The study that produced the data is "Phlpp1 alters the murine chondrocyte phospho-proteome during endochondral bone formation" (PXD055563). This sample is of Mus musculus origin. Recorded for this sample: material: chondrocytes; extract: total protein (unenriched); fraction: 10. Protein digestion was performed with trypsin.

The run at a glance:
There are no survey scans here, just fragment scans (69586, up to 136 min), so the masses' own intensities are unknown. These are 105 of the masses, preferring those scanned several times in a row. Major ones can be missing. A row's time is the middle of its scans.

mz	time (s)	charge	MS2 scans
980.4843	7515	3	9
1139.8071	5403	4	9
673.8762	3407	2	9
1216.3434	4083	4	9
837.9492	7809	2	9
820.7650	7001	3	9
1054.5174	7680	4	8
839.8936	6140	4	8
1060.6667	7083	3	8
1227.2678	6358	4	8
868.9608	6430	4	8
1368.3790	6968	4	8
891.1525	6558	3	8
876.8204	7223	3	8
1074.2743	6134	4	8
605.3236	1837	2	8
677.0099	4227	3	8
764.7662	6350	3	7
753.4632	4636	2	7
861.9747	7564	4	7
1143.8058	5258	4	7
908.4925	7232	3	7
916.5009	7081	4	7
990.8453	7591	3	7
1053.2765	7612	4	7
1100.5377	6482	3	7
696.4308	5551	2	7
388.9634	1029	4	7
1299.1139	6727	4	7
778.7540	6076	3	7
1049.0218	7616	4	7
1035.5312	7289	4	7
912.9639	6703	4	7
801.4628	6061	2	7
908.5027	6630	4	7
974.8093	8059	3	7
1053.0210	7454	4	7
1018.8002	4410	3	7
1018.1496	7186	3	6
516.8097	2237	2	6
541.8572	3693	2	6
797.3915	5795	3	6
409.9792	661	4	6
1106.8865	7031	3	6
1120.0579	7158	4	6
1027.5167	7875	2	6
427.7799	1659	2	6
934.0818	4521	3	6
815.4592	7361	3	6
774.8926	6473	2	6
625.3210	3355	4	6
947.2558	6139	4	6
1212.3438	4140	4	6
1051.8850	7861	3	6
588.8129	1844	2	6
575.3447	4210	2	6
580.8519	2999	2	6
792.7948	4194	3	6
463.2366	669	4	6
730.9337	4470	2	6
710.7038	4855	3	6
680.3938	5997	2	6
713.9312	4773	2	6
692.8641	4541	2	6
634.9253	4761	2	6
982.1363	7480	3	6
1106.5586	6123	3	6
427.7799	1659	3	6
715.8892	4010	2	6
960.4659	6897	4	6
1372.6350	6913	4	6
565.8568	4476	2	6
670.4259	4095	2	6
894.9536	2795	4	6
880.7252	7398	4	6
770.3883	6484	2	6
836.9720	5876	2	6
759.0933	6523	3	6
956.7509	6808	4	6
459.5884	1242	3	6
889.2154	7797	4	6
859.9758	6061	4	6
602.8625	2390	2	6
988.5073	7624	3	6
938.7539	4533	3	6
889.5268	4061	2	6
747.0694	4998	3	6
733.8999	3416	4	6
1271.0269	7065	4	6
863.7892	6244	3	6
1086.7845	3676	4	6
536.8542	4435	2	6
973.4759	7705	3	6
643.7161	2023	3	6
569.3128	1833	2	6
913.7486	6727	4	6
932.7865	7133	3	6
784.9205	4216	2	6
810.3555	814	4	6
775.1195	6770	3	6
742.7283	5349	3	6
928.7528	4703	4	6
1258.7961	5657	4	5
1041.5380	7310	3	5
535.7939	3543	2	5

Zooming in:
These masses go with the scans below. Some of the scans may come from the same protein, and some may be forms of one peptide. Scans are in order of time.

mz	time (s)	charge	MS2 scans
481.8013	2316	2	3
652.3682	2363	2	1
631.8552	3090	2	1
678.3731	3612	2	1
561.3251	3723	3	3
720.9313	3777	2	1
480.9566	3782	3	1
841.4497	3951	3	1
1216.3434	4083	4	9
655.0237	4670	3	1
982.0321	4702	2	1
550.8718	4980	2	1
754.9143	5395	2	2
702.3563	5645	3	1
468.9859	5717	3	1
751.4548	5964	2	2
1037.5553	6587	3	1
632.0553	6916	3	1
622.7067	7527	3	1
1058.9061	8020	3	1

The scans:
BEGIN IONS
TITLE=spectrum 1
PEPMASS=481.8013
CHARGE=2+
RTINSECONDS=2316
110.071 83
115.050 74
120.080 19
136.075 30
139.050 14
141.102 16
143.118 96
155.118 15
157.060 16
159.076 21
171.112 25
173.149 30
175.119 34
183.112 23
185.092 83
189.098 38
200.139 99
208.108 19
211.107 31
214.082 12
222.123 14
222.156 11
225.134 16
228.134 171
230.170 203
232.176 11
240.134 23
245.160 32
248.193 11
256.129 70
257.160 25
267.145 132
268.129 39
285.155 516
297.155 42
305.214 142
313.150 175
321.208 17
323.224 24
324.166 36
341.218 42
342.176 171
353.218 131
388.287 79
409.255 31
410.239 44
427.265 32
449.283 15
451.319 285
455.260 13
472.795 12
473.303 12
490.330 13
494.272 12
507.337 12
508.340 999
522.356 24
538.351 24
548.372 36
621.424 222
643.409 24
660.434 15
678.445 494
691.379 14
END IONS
Interpretation: QVGVAGK[+304.2071] (0.70) or something unlisted (0.30)
From: Iron-responsive element-binding protein 2 (Ireb2, Q811J3), if the peptide is right
Ion assignments: 451.319 is y(1) | 508.340 is y(2) | 678.445 is y(4) | 228.134 is b(2) | 285.155 is b(3) | 455.260 is b(5) | 490.330 is y(2)-H2O | 660.434 is y(4)-H2O | 409.255 is y(6)-NH3 2+ | 211.107 is b(2)-NH3 | 267.145 is b(3)-H2O | 268.129 is b(3)-NH3 | 494.272 is b(6)-H2O | 200.139 is a(2) | 257.160 is a(3) | 427.265 is a(5) | 472.795 is precursor-H2O 2+ | 143.118 is internal VA-CO | 171.112 is internal VA | 305.214 is whole tag

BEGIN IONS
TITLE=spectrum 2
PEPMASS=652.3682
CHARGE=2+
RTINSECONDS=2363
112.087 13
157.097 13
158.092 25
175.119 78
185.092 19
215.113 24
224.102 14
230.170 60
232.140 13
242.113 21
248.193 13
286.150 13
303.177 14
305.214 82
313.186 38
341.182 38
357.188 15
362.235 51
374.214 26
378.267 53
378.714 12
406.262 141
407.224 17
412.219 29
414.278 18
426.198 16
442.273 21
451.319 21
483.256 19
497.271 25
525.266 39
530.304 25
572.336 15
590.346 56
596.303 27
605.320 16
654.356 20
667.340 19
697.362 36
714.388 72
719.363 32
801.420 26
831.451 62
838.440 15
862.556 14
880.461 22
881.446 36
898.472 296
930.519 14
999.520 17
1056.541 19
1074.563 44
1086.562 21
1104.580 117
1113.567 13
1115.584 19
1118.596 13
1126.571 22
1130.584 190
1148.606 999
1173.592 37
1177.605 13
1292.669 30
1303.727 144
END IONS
Interpretation: [+304.2071]-TPSPSGVAAGR (0.99)
From: Protein-lysine 6-oxidase (Lox, P28301)
Ion assignments: 175.119 is y(1) | 232.140 is y(2) | 303.177 is y(3) | 374.214 is y(4) | 530.304 is y(6) | 714.388 is y(8) | 801.420 is y(9) | 898.472 is y(10) | 406.262 is b(1) | 590.346 is b(3) | 831.451 is b(6) | 930.519 is b(7) | 158.092 is y(1)-NH3 | 215.113 is y(2)-NH3 | 286.150 is y(3)-NH3 | 357.188 is y(4)-NH3 | 697.362 is y(8)-NH3 | 880.461 is y(10)-H2O | 881.446 is y(10)-NH3 | 572.336 is b(3)-H2O | 378.267 is a(1) | 1303.727 is precursor | 224.102 is internal PSG-H2O | 242.113 is internal PSG | 341.182 is internal PSGV | 412.219 is internal PSGVA | 426.198 is internal PSPSG | 483.256 is internal PSGVAA | 525.266 is internal PSPSGV | 112.087 is R-NH3 immonium | 305.214 is whole tag

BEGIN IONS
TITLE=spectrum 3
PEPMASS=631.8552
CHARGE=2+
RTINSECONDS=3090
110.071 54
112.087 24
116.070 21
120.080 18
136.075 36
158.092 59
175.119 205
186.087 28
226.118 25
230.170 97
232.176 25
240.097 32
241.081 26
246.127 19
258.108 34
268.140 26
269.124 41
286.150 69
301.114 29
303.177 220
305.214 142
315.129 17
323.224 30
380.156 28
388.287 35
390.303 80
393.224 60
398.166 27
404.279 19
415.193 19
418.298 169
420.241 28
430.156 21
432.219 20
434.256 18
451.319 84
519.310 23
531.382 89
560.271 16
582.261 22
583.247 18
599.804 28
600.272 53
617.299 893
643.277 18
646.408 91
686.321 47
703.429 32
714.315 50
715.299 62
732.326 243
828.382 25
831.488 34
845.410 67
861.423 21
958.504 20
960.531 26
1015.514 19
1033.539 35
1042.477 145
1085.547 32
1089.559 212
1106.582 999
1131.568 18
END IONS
Interpretation: [+304.2071]-ILN[+0.9840]GQEQR (0.99)
From: Structural maintenance of chromosomes flexible hinge domain-containing protein 1 (Smchd1, Q6P5D8)
Ion assignments: 175.119 is y(1) | 303.177 is y(2) | 432.219 is y(3) | 617.299 is y(5) | 732.326 is y(6) | 845.410 is y(7) | 418.298 is b(1) | 531.382 is b(2) | 646.408 is b(3) | 703.429 is b(4) | 831.488 is b(5) | 960.531 is b(6) | 158.092 is y(1)-NH3 | 286.150 is y(2)-NH3 | 415.193 is y(3)-NH3 | 600.272 is y(5)-NH3 | 714.315 is y(6)-H2O | 715.299 is y(6)-NH3 | 828.382 is y(7)-NH3 | 390.303 is a(1) | 186.087 is internal GQ | 240.097 is internal QE-H2O | 258.108 is internal QE | 301.114 is internal N[+0.9840]GQ | 315.129 is internal GQE | 430.156 is internal N[+0.9840]GQE | 112.087 is R-NH3 immonium | 305.214 is whole tag

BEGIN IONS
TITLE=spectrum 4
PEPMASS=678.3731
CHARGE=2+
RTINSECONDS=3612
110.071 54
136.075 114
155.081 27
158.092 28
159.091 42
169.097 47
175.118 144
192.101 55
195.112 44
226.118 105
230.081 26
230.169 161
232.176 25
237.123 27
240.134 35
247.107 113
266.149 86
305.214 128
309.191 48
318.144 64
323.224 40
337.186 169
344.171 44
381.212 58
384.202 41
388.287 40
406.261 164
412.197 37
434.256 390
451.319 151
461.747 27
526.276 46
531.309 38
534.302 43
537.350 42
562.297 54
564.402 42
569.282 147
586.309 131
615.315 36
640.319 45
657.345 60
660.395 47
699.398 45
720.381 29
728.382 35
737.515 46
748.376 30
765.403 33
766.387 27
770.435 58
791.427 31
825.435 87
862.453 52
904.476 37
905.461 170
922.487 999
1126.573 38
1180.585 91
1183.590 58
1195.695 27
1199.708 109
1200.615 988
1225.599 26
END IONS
Interpretation: [+304.2071]-EPPAAPGAWR (0.99)
From: Protein-lysine 6-oxidase (Lox, P28301)
Ion assignments: 175.118 is y(1) | 586.309 is y(5) | 657.345 is y(6) | 728.382 is y(7) | 825.435 is y(8) | 922.487 is y(9) | 461.747 is y(9) 2+ | 434.256 is b(1) | 531.309 is b(2) | 699.398 is b(4) | 770.435 is b(5) | 158.092 is y(1)-NH3 | 344.171 is y(2)-NH3 | 569.282 is y(5)-NH3 | 640.319 is y(6)-NH3 | 905.461 is y(9)-NH3 | 406.261 is a(1) | 155.081 is internal PG | 169.097 is internal PA | 195.112 is internal PP | 226.118 is internal APG | 240.134 is internal PAA | 266.149 is internal PPA | 337.186 is internal PPAA | 412.197 is internal PGAW | 159.091 is W immonium | 305.214 is whole tag

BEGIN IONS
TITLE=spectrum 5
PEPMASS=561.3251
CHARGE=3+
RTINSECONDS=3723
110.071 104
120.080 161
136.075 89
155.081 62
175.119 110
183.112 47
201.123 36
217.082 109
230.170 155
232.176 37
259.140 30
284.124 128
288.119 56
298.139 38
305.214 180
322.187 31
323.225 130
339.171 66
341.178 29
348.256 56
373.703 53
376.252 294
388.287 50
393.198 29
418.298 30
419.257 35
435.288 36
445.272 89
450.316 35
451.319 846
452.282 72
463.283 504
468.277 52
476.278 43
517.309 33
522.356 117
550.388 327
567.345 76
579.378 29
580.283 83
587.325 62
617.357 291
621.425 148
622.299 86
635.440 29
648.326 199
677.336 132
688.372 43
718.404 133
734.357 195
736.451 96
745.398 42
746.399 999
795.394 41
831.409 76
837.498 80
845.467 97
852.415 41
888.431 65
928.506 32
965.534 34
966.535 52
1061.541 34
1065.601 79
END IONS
Interpretation: [+304.2071]-ASPGEVTDAVK[+304.2071] (0.99)
From: 1,5-anhydro-D-fructose reductase (Akr1e2, Q9DCT1)
Ion assignments: 451.319 is y(1) | 550.388 is y(2) | 621.425 is y(3) | 736.451 is y(4) | 837.498 is y(5) | 419.257 is y(5) 2+ | 1065.601 is y(7) | 376.252 is b(1) | 463.283 is b(2) | 617.357 is b(4) | 746.399 is b(5) | 845.467 is b(6) | 1061.541 is b(8) | 445.272 is b(2)-H2O | 928.506 is b(7)-H2O | 348.256 is a(1) | 435.288 is a(2) | 718.404 is a(5) | 155.081 is internal PG | 183.112 is internal VT-H2O | 201.123 is internal VT | 217.082 is internal TD | 284.124 is internal PGE | 288.119 is internal TDA | 305.214 is whole tag

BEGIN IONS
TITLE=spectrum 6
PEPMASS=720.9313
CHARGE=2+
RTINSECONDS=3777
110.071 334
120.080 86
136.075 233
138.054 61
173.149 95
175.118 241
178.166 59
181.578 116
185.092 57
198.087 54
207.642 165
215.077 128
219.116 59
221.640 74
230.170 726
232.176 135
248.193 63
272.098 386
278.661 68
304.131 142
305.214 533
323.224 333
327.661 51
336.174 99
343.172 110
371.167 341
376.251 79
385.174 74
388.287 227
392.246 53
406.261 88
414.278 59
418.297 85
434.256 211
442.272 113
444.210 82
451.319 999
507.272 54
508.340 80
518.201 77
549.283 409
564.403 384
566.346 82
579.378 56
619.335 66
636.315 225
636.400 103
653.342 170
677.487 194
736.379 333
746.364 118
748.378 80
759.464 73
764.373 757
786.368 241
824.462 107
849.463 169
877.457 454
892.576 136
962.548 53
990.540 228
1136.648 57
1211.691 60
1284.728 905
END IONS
Interpretation: [+304.2071]-EDSQILK[+304.2071] (0.99)
From: Structural maintenance of chromosomes flexible hinge domain-containing protein 1 (Smchd1, Q6P5D8)
Ion assignments: 451.319 is y(1) | 564.403 is y(2) | 677.487 is y(3) | 892.576 is y(5) | 434.256 is b(1) | 549.283 is b(2) | 636.315 is b(3) | 764.373 is b(4) | 877.457 is b(5) | 990.540 is b(6) | 746.364 is b(4)-H2O | 406.261 is a(1) | 736.379 is a(4) | 849.463 is a(5) | 962.548 is a(6) | 444.210 is internal DSQI | 305.214 is whole tag

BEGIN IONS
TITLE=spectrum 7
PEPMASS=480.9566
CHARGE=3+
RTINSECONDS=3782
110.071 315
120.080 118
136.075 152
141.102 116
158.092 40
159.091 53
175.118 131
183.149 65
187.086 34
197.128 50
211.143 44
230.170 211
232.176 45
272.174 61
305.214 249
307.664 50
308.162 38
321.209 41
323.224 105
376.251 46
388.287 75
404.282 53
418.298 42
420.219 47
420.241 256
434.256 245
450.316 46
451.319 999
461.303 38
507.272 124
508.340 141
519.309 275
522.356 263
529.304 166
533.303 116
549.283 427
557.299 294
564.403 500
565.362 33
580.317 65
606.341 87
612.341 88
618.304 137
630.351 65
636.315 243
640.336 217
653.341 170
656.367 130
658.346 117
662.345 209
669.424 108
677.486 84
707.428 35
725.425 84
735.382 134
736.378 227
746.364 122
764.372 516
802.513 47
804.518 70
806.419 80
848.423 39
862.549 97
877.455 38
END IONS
The same neutral mass as scan 6, in a different charge state and at about the same time. Recurring here: that scan's b(1), b(2), b(3), b(4), b(5), y(1), y(2) and y(3).
Interpretation: [+304.2071]-EDSQILK[+304.2071] (0.98)
From: Structural maintenance of chromosomes flexible hinge domain-containing protein 1 (Smchd1, Q6P5D8)
Ion assignments: 451.319 is y(1) | 564.403 is y(2) | 677.486 is y(3) | 434.256 is b(1) | 549.283 is b(2) | 636.315 is b(3) | 764.372 is b(4) | 877.455 is b(5) | 618.304 is b(3)-H2O | 746.364 is b(4)-H2O | 736.378 is a(4) | 305.214 is whole tag

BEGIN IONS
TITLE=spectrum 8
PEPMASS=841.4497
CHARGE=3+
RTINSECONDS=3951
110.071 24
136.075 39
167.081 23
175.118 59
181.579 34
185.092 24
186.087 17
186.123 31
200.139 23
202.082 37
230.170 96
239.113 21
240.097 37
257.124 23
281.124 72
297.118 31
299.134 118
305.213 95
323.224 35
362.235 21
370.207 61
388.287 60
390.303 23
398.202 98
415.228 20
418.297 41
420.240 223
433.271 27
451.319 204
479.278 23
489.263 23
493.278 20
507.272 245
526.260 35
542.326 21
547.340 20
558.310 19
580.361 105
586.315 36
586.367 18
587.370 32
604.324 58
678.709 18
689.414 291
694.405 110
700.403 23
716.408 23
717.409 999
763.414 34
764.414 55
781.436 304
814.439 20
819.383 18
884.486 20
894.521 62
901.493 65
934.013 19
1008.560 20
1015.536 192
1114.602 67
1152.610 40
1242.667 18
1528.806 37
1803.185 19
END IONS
Interpretation: [+304.2071]-DSPLPSNVQQGSNISNEK[+304.2071] (0.99)
From: TBC1 domain family member 8B (Tbc1d8b, A3KGB4)
Ion assignments: 451.319 is y(1) | 580.361 is y(2) | 694.405 is y(3) | 781.436 is y(4) | 894.521 is y(5) | 1008.560 is y(6) | 1152.610 is y(8) | 420.240 is b(1) | 507.272 is b(2) | 604.324 is b(3) | 717.409 is b(4) | 901.493 is b(6) | 1015.536 is b(7) | 1114.602 is b(8) | 1242.667 is b(9) | 764.414 is y(4)-NH3 | 489.263 is b(2)-H2O | 586.315 is b(3)-H2O | 479.278 is a(2) | 689.414 is a(4) | 167.081 is internal SP-H2O | 185.092 is internal SP | 186.087 is internal QG | 202.082 is internal SN | 257.124 is internal QQ | 281.124 is internal PSN-H2O | 299.134 is internal PSN | 398.202 is internal PSNV | 526.260 is internal PSNVQ | 305.213 is whole tag

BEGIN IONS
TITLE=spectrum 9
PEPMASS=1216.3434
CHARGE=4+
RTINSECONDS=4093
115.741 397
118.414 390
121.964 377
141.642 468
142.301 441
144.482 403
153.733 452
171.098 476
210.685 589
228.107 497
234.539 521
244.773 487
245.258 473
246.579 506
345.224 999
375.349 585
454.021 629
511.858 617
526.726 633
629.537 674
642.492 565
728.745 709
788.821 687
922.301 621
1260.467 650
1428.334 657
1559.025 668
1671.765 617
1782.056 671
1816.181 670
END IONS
Interpretation: unknown

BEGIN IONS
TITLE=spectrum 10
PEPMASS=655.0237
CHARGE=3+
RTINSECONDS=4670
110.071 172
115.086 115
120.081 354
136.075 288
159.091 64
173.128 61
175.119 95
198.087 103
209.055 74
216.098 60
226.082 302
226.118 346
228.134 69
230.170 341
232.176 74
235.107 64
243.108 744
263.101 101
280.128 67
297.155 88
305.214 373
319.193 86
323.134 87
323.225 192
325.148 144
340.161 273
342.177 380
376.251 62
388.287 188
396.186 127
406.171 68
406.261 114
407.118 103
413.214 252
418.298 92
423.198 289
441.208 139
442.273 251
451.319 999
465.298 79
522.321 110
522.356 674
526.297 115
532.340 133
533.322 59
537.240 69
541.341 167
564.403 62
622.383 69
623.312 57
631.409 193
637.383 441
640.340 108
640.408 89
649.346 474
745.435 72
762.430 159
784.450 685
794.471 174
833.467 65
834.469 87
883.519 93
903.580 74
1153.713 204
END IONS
Interpretation: NQVALNPQNTVFDAK[+304.2071] (0.99)
From: Heat shock 70 kDa protein 1A (Hspa1a, Q61696) (or a close relative)
Ion assignments: 451.319 is y(1) | 522.356 is y(2) | 637.383 is y(3) | 319.193 is y(3) 2+ | 784.450 is y(4) | 883.519 is y(5) | 243.108 is b(2) | 342.177 is b(3) | 413.214 is b(4) | 526.297 is b(5) | 640.340 is b(6) | 226.082 is b(2)-NH3 | 325.148 is b(3)-NH3 | 396.186 is b(4)-NH3 | 623.312 is b(6)-NH3 | 649.346 is precursor-NH3 3+ | 198.087 is internal NT-H2O | 216.098 is internal NT | 226.118 is internal PQ | 228.134 is internal QV | 235.107 is internal FD-CO | 263.101 is internal FD | 340.161 is internal NPQ | 441.208 is internal PQNT | 120.081 is F immonium | 305.214 is whole tag

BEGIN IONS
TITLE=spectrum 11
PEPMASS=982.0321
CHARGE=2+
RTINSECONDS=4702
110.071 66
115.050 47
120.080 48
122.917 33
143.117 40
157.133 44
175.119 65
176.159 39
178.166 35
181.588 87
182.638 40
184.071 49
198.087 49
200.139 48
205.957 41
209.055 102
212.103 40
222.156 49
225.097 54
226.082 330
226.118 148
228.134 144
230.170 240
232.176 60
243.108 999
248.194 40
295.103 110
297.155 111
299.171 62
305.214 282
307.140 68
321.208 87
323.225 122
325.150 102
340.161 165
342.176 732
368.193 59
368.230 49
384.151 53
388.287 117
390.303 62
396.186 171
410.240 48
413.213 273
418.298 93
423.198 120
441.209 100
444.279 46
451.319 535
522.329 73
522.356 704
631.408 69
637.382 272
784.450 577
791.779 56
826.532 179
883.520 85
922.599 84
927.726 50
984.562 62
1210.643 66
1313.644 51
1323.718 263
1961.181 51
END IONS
Same neutral mass as scan 10, at another charge. Shared peaks include scan 10's b(2), b(3), b(4), y(1), y(2), y(3), y(4) and y(5).
Interpretation: NQVALNPQNTVFDAK[+304.2071] (0.99)
From: Heat shock 70 kDa protein 1A (Hspa1a, Q61696) (or a close relative)
Ion assignments: 451.319 is y(1) | 522.356 is y(2) | 637.382 is y(3) | 784.450 is y(4) | 883.520 is y(5) | 984.562 is y(6) | 1323.718 is y(9) | 243.108 is b(2) | 342.176 is b(3) | 413.213 is b(4) | 225.097 is b(2)-H2O | 226.082 is b(2)-NH3 | 325.150 is b(3)-NH3 | 396.186 is b(4)-NH3 | 200.139 is internal QV-CO | 212.103 is internal NP | 226.118 is internal PQ | 228.134 is internal QV | 299.171 is internal QVA | 340.161 is internal NPQ | 441.209 is internal PQNT | 120.080 is F immonium | 305.214 is whole tag

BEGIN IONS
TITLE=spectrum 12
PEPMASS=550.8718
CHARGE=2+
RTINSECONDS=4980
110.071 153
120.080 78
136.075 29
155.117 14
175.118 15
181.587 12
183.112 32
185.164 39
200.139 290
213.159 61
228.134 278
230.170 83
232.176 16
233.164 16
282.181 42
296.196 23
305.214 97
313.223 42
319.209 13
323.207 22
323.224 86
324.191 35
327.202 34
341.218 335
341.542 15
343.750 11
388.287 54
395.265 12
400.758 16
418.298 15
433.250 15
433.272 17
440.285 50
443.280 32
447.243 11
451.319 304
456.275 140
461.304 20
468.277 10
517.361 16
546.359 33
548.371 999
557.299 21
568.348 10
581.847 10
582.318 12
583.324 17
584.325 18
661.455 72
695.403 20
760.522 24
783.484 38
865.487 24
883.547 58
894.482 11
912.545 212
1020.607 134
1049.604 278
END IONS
Interpretation: NLIVIPK[+304.2071] (0.95)
From: 1,5-anhydro-D-fructose reductase (Akr1e2, Q9DCT1)
Ion assignments: 451.319 is y(1) | 548.371 is y(2) | 661.455 is y(3) | 760.522 is y(4) | 228.134 is b(2) | 341.218 is b(3) | 440.285 is b(4) | 323.207 is b(3)-H2O | 324.191 is b(3)-NH3 | 200.139 is a(2) | 313.223 is a(3) | 185.164 is internal IV-CO | 213.159 is internal IV | 305.214 is whole tag

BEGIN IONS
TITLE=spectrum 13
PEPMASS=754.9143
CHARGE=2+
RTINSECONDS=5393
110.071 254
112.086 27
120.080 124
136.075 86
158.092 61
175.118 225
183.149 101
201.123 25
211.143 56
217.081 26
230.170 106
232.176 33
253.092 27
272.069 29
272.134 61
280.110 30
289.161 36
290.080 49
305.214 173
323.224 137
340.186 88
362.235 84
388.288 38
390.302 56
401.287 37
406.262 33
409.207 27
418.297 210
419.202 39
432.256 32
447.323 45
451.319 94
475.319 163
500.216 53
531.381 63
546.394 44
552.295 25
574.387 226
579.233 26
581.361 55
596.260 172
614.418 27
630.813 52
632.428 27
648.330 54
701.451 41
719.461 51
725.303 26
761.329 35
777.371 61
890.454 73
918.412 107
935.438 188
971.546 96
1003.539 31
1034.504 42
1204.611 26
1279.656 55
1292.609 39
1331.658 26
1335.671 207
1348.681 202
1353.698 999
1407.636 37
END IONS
Interpretation: [+304.2071]-GLVPIEC[+57.0215]FNR (0.99)
From: Structural maintenance of chromosomes flexible hinge domain-containing protein 1 (Smchd1, Q6P5D8)
Ion assignments: 175.118 is y(1) | 289.161 is y(2) | 596.260 is y(4) | 725.303 is y(5) | 935.438 is y(7) | 1034.504 is y(8) | 362.235 is b(1) | 475.319 is b(2) | 574.387 is b(3) | 158.092 is y(1)-NH3 | 272.134 is y(2)-NH3 | 419.202 is y(3)-NH3 | 579.233 is y(4)-NH3 | 918.412 is y(7)-NH3 | 447.323 is a(2) | 546.394 is a(3) | 340.186 is internal PIE | 500.216 is internal PIEC[+57.0215] | 761.329 is internal PIEC[+57.0215]FN | 112.086 is R-NH3 immonium | 120.080 is F immonium | 305.214 is whole tag

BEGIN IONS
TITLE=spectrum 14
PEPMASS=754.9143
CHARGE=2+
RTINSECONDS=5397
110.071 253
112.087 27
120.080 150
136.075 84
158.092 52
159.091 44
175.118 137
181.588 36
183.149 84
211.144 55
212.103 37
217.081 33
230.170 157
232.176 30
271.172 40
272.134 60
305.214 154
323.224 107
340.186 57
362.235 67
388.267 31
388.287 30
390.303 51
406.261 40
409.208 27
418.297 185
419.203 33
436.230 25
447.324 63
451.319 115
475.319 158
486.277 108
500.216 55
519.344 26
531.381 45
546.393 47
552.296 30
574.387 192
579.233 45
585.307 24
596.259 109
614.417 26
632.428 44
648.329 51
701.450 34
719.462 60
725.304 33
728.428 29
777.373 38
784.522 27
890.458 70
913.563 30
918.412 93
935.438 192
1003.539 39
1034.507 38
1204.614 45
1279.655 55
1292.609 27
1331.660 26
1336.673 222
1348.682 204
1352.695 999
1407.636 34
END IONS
The same precursor as scan 13 and at about the same time. Recurring here: that scan's b(1), b(2), b(3), y(1), y(4), y(5), y(7) and y(8).
Interpretation: [+304.2071]-GLVPIEC[+57.0215]FNR (0.99)
From: Structural maintenance of chromosomes flexible hinge domain-containing protein 1 (Smchd1, Q6P5D8)
Ion assignments: 175.118 is y(1) | 436.230 is y(3) | 596.259 is y(4) | 725.304 is y(5) | 935.438 is y(7) | 1034.507 is y(8) | 362.235 is b(1) | 475.319 is b(2) | 574.387 is b(3) | 784.522 is b(5) | 913.563 is b(6) | 158.092 is y(1)-NH3 | 272.134 is y(2)-NH3 | 419.203 is y(3)-NH3 | 579.233 is y(4)-NH3 | 918.412 is y(7)-NH3 | 447.324 is a(2) | 546.393 is a(3) | 340.186 is internal PIE | 500.216 is internal PIEC[+57.0215] | 112.087 is R-NH3 immonium | 120.080 is F immonium | 305.214 is whole tag

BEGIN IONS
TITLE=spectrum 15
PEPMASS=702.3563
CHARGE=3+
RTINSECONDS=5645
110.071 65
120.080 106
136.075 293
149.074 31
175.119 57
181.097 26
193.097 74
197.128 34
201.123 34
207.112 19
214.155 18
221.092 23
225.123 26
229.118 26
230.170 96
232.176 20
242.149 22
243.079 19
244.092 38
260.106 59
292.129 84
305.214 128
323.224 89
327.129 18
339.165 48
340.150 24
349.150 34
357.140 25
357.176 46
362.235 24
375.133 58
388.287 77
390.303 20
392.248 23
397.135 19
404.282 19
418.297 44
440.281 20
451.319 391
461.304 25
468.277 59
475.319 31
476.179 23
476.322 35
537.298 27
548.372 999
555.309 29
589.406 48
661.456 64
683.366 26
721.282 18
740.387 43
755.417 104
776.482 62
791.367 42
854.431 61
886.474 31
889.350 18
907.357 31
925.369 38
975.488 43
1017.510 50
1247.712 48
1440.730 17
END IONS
Interpretation: MQDTSASFGYQLDLPK[+304.2071] (0.99)
From: Mitochondrial import receptor subunit TOM40 homolog (Tomm40, Q9QYA2)
Ion assignments: 451.319 is y(1) | 548.372 is y(2) | 661.456 is y(3) | 776.482 is y(4) | 260.106 is b(2) | 375.133 is b(3) | 476.179 is b(4) | 721.282 is b(7) | 925.369 is b(9) | 243.079 is b(2)-NH3 | 907.357 is b(9)-H2O | 193.097 is internal GY-CO | 201.123 is internal LD-CO | 214.155 is internal QL-CO | 221.092 is internal GY | 229.118 is internal LD | 242.149 is internal QL | 244.092 is internal QD | 292.129 is internal YQ | 349.150 is internal GYQ | 357.176 is internal QLD | 120.080 is F immonium | 136.075 is Y immonium | 305.214 is whole tag

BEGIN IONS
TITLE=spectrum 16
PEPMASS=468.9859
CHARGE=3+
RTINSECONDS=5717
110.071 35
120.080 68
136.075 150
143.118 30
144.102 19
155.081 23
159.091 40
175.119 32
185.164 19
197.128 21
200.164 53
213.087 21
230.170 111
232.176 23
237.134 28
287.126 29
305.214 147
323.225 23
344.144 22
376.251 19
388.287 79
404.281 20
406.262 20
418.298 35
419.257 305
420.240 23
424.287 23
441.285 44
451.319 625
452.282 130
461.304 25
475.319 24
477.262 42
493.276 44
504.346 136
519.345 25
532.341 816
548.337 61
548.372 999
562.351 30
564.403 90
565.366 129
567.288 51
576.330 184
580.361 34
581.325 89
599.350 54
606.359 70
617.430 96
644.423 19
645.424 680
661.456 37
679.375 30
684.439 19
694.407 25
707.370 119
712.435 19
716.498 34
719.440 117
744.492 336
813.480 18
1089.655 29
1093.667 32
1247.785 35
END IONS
Against scan 12, this peptide measures about 304.21 Da heavier. Shared peaks include scan 12's y(1), y(2) and y(3). Shifted by that mass: scan 12's b(2) to 532.341, b(3) to 645.424, b(4) to 744.492.
Interpretation: [+304.2071]-NLIVIPK[+304.2071] (0.85) or something unlisted (0.15)
From: 1,5-anhydro-D-fructose reductase (Akr1e2, Q9DCT1)
Ion assignments: 451.319 is y(1) | 548.372 is y(2) | 661.456 is y(3) | 419.257 is b(1) | 532.341 is b(2) | 645.424 is b(3) | 744.492 is b(4) | 644.423 is y(3)-NH3 | 504.346 is a(2) | 617.430 is a(3) | 716.498 is a(4) | 305.214 is whole tag

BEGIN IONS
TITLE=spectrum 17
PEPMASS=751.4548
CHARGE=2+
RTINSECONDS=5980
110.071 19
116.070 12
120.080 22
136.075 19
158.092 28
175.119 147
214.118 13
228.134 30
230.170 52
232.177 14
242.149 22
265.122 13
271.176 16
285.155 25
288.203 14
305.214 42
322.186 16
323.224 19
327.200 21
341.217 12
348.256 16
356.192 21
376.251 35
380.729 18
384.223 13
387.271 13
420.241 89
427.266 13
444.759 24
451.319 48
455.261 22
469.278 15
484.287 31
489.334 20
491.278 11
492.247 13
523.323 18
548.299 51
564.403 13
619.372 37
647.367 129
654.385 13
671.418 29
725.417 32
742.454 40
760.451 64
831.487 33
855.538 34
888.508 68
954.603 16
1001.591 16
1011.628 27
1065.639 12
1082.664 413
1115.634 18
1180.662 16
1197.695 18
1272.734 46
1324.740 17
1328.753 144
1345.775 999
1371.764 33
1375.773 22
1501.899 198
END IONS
Interpretation: [+304.2071]-DAGVIAGLNVLR (0.99)
From: Heat shock 70 kDa protein 1A (Hspa1a, Q61696) (or a close relative)
Ion assignments: 175.119 is y(1) | 288.203 is y(2) | 387.271 is y(3) | 671.418 is y(6) | 742.454 is y(7) | 855.538 is y(8) | 954.603 is y(9) | 1011.628 is y(10) | 1082.664 is y(11) | 420.241 is b(1) | 491.278 is b(2) | 548.299 is b(3) | 647.367 is b(4) | 760.451 is b(5) | 831.487 is b(6) | 888.508 is b(7) | 1001.591 is b(8) | 1115.634 is b(9) | 158.092 is y(1)-NH3 | 271.176 is y(2)-NH3 | 484.287 is y(4)-NH3 | 654.385 is y(6)-NH3 | 1065.639 is y(11)-NH3 | 619.372 is a(4) | 1501.899 is precursor | 228.134 is internal AGV | 242.149 is internal IAG | 285.155 is internal GLN | 327.200 is internal LNV | 341.217 is internal AGVI | 356.192 is internal AGLN | 384.223 is internal GLNV | 305.214 is whole tag

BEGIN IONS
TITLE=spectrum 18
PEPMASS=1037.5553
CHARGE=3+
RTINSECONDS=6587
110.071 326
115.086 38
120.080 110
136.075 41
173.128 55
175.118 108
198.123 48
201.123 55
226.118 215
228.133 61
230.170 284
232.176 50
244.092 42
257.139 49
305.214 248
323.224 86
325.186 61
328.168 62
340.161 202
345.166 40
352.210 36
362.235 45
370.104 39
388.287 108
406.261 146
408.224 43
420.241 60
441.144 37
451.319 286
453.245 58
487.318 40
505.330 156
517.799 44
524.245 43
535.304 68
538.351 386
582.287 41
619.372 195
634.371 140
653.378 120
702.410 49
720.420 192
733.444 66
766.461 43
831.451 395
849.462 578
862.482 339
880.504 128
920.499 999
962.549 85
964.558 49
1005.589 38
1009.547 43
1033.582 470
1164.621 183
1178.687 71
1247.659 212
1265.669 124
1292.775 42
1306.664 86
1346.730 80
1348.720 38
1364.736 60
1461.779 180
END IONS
Interpretation: [+304.2071]-TVNTEALMTVFHPQNLENLDSK[+304.2071] with an M+1 precursor (0.99)
From: TBC1 domain family member 8B (Tbc1d8b, A3KGB4)
Ion assignments: 451.319 is y(1) | 538.351 is y(2) | 653.378 is y(3) | 766.461 is y(4) | 880.504 is y(5) | 1009.547 is y(6) | 1461.779 is y(10) | 406.261 is b(1) | 505.330 is b(2) | 619.372 is b(3) | 720.420 is b(4) | 849.462 is b(5) | 920.499 is b(6) | 1033.582 is b(7) | 1164.621 is b(8) | 1265.669 is b(9) | 1364.736 is b(10) | 487.318 is b(2)-H2O | 702.410 is b(4)-H2O | 831.451 is b(5)-H2O | 1247.659 is b(9)-H2O | 1346.730 is b(10)-H2O | 1005.589 is a(7) | 173.128 is internal TV-CO | 198.123 is internal PQ-CO | 201.123 is internal TV | 226.118 is internal PQ | 228.133 is internal NL | 244.092 is internal EN | 340.161 is internal PQN | 453.245 is internal PQNL | 582.287 is internal PQNLE | 110.071 is H immonium | 120.080 is F immonium | 305.214 is whole tag

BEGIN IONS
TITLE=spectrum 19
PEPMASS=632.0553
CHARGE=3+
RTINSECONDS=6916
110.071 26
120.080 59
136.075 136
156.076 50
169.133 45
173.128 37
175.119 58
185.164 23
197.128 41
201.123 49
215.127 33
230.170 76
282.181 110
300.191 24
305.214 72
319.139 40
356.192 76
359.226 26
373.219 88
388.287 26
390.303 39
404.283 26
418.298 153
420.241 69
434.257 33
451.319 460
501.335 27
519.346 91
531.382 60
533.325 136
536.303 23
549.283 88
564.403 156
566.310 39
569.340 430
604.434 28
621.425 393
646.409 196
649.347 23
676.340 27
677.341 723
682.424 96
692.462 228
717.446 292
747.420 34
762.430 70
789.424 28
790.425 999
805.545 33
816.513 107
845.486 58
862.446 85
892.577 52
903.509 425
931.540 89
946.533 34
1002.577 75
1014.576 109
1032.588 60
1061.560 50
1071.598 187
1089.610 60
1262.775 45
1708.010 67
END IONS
Interpretation: [+304.2071]-EDQILVSLAGLK[+304.2071] (0.99)
From: TBC1 domain family member 5 (Tbc1d5, Q80XQ2)
Ion assignments: 451.319 is y(1) | 564.403 is y(2) | 621.425 is y(3) | 692.462 is y(4) | 805.545 is y(5) | 892.577 is y(6) | 434.257 is b(1) | 549.283 is b(2) | 677.341 is b(3) | 790.425 is b(4) | 903.509 is b(5) | 1002.577 is b(6) | 1089.610 is b(7) | 1071.598 is b(7)-H2O | 649.347 is a(3) | 762.430 is a(4) | 173.128 is internal SL-CO | 201.123 is internal SL | 282.181 is internal LVS-H2O | 300.191 is internal LVS | 305.214 is whole tag

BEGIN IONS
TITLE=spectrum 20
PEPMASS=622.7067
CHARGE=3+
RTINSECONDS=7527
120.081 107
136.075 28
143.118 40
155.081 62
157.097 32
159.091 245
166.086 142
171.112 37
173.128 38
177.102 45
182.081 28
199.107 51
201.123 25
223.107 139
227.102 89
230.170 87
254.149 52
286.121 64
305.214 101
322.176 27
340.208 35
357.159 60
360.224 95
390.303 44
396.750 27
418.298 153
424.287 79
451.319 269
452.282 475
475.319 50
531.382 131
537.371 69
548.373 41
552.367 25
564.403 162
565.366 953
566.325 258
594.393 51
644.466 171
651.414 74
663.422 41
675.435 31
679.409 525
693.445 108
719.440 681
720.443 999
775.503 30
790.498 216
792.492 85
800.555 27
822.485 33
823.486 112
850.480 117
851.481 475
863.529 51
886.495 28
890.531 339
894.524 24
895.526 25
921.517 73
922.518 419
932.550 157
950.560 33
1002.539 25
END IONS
Interpretation: [+304.2071]-LLLMDWPELK[+304.2071] (0.99)
From: Structural maintenance of chromosomes flexible hinge domain-containing protein 1 (Smchd1, Q6P5D8)
Ion assignments: 451.319 is y(1) | 564.403 is y(2) | 693.445 is y(3) | 790.498 is y(4) | 418.298 is b(1) | 531.382 is b(2) | 644.466 is b(3) | 775.503 is b(4) | 890.531 is b(5) | 675.435 is y(3)-H2O | 390.303 is a(1) | 159.091 is W immonium | 305.214 is whole tag

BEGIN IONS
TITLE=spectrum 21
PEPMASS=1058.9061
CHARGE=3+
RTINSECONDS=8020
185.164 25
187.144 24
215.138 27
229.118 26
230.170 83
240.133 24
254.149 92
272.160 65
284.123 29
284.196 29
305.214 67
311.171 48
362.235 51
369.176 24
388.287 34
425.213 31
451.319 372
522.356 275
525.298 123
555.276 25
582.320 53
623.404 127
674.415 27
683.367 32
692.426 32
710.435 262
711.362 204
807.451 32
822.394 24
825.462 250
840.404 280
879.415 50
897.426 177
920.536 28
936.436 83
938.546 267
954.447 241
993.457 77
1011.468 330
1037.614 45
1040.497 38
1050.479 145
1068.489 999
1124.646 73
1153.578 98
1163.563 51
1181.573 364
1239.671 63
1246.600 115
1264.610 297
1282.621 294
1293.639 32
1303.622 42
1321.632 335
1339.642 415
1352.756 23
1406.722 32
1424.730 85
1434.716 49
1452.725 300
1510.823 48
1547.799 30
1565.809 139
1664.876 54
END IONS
Interpretation: [+304.2071]-GYGEEGGGGLTGLLVGTLDSVLDSTAK[+304.2071] (0.99)
From: TBC1 domain family member 8B (Tbc1d8b, A3KGB4)
Ion assignments: 451.319 is y(1) | 522.356 is y(2) | 623.404 is y(3) | 710.435 is y(4) | 825.462 is y(5) | 938.546 is y(6) | 1037.614 is y(7) | 1124.646 is y(8) | 1239.671 is y(9) | 1352.756 is y(10) | 1510.823 is y(12) | 362.235 is b(1) | 525.298 is b(2) | 582.320 is b(3) | 711.362 is b(4) | 840.404 is b(5) | 897.426 is b(6) | 954.447 is b(7) | 1011.468 is b(8) | 1068.489 is b(9) | 1181.573 is b(10) | 1282.621 is b(11) | 1339.642 is b(12) | 1452.725 is b(13) | 1565.809 is b(14) | 1664.876 is b(15) | 692.426 is y(4)-H2O | 807.451 is y(5)-H2O | 920.536 is y(6)-H2O | 822.394 is b(5)-H2O | 879.415 is b(6)-H2O | 936.436 is b(7)-H2O | 993.457 is b(8)-H2O | 1050.479 is b(9)-H2O | 1163.563 is b(10)-H2O | 1264.610 is b(11)-H2O | 1321.632 is b(12)-H2O | 1434.716 is b(13)-H2O | 1547.799 is b(14)-H2O | 683.367 is a(4) | 1040.497 is a(9) | 1153.578 is a(10) | 1424.730 is a(13) | 187.144 is internal LT-CO | 215.138 is internal LT | 229.118 is internal LD | 254.149 is internal GLT-H2O | 272.160 is internal GLT | 284.196 is internal GLL | 305.214 is whole tag

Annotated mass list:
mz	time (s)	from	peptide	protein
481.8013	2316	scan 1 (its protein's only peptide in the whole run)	QVGVAGK[+304.2071] (uncertain)	Ireb2, if the peptide is right (rests on one peptide)
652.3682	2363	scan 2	[+304.2071]-TPSPSGVAAGR	Lox
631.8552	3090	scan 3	[+304.2071]-ILN[+0.9840]GQEQR	Smchd1
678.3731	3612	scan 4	[+304.2071]-EPPAAPGAWR	Lox
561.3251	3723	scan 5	[+304.2071]-ASPGEVTDAVK[+304.2071]	Akr1e2
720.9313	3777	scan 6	[+304.2071]-EDSQILK[+304.2071]	Smchd1
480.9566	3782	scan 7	[+304.2071]-EDSQILK[+304.2071]	Smchd1
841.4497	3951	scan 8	[+304.2071]-DSPLPSNVQQGSNISNEK[+304.2071]	Tbc1d8b
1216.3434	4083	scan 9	no label	-
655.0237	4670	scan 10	NQVALNPQNTVFDAK[+304.2071]	Hspa1a (or a close relative)
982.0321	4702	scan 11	NQVALNPQNTVFDAK[+304.2071]	Hspa1a (or a close relative)
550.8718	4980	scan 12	NLIVIPK[+304.2071]	Akr1e2
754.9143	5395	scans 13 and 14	[+304.2071]-GLVPIEC[+57.0215]FNR	Smchd1
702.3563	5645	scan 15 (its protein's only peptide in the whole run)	MQDTSASFGYQLDLPK[+304.2071]	Tomm40 (rests on one peptide)
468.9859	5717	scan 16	[+304.2071]-NLIVIPK[+304.2071]	Akr1e2
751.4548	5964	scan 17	[+304.2071]-DAGVIAGLNVLR	Hspa1a (or a close relative)
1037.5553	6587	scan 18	[+304.2071]-TVNTEALMTVFHPQNLENLDSK[+304.2071] with an M+1 precursor	Tbc1d8b
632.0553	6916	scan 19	[+304.2071]-EDQILVSLAGLK[+304.2071]	Tbc1d5
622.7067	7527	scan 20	[+304.2071]-LLLMDWPELK[+304.2071]	Smchd1
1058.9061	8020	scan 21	[+304.2071]-GYGEEGGGGLTGLLVGTLDSVLDSTAK[+304.2071]	Tbc1d8b

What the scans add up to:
- Scans 2 and 4: 2 peptides of Protein-lysine 6-oxidase (Lox, P28301). These scans cover residues 28-37 and 100-110 of its 411 residues.
- Scans 3, 6, 7, 13, 14 and 20: 4 peptides of Structural maintenance of chromosomes flexible hinge domain-containing protein 1 (Smchd1, Q6P5D8). These scans cover residues 499-508, 545-552, 913-919 and 1258-1267 of its 2007 residues.
- Scans 5, 12 and 16: 2 peptides of 1,5-anhydro-D-fructose reductase (Akr1e2, Q9DCT1). These scans cover residues 14-24 and 242-248 of its 301 residues.
- Scans 8, 18 and 21: 3 peptides of TBC1 domain family member 8B (Tbc1d8b, A3KGB4). These scans cover residues 33-59, 428-449 and 716-733 of its 1114 residues.
- Scans 10, 11 and 17: 2 peptides of Heat shock 70 kDa protein 1A (Hspa1a, Q61696). These scans cover residues 57-71 and 160-171 of its 641 residues. Each could also come from a close relative.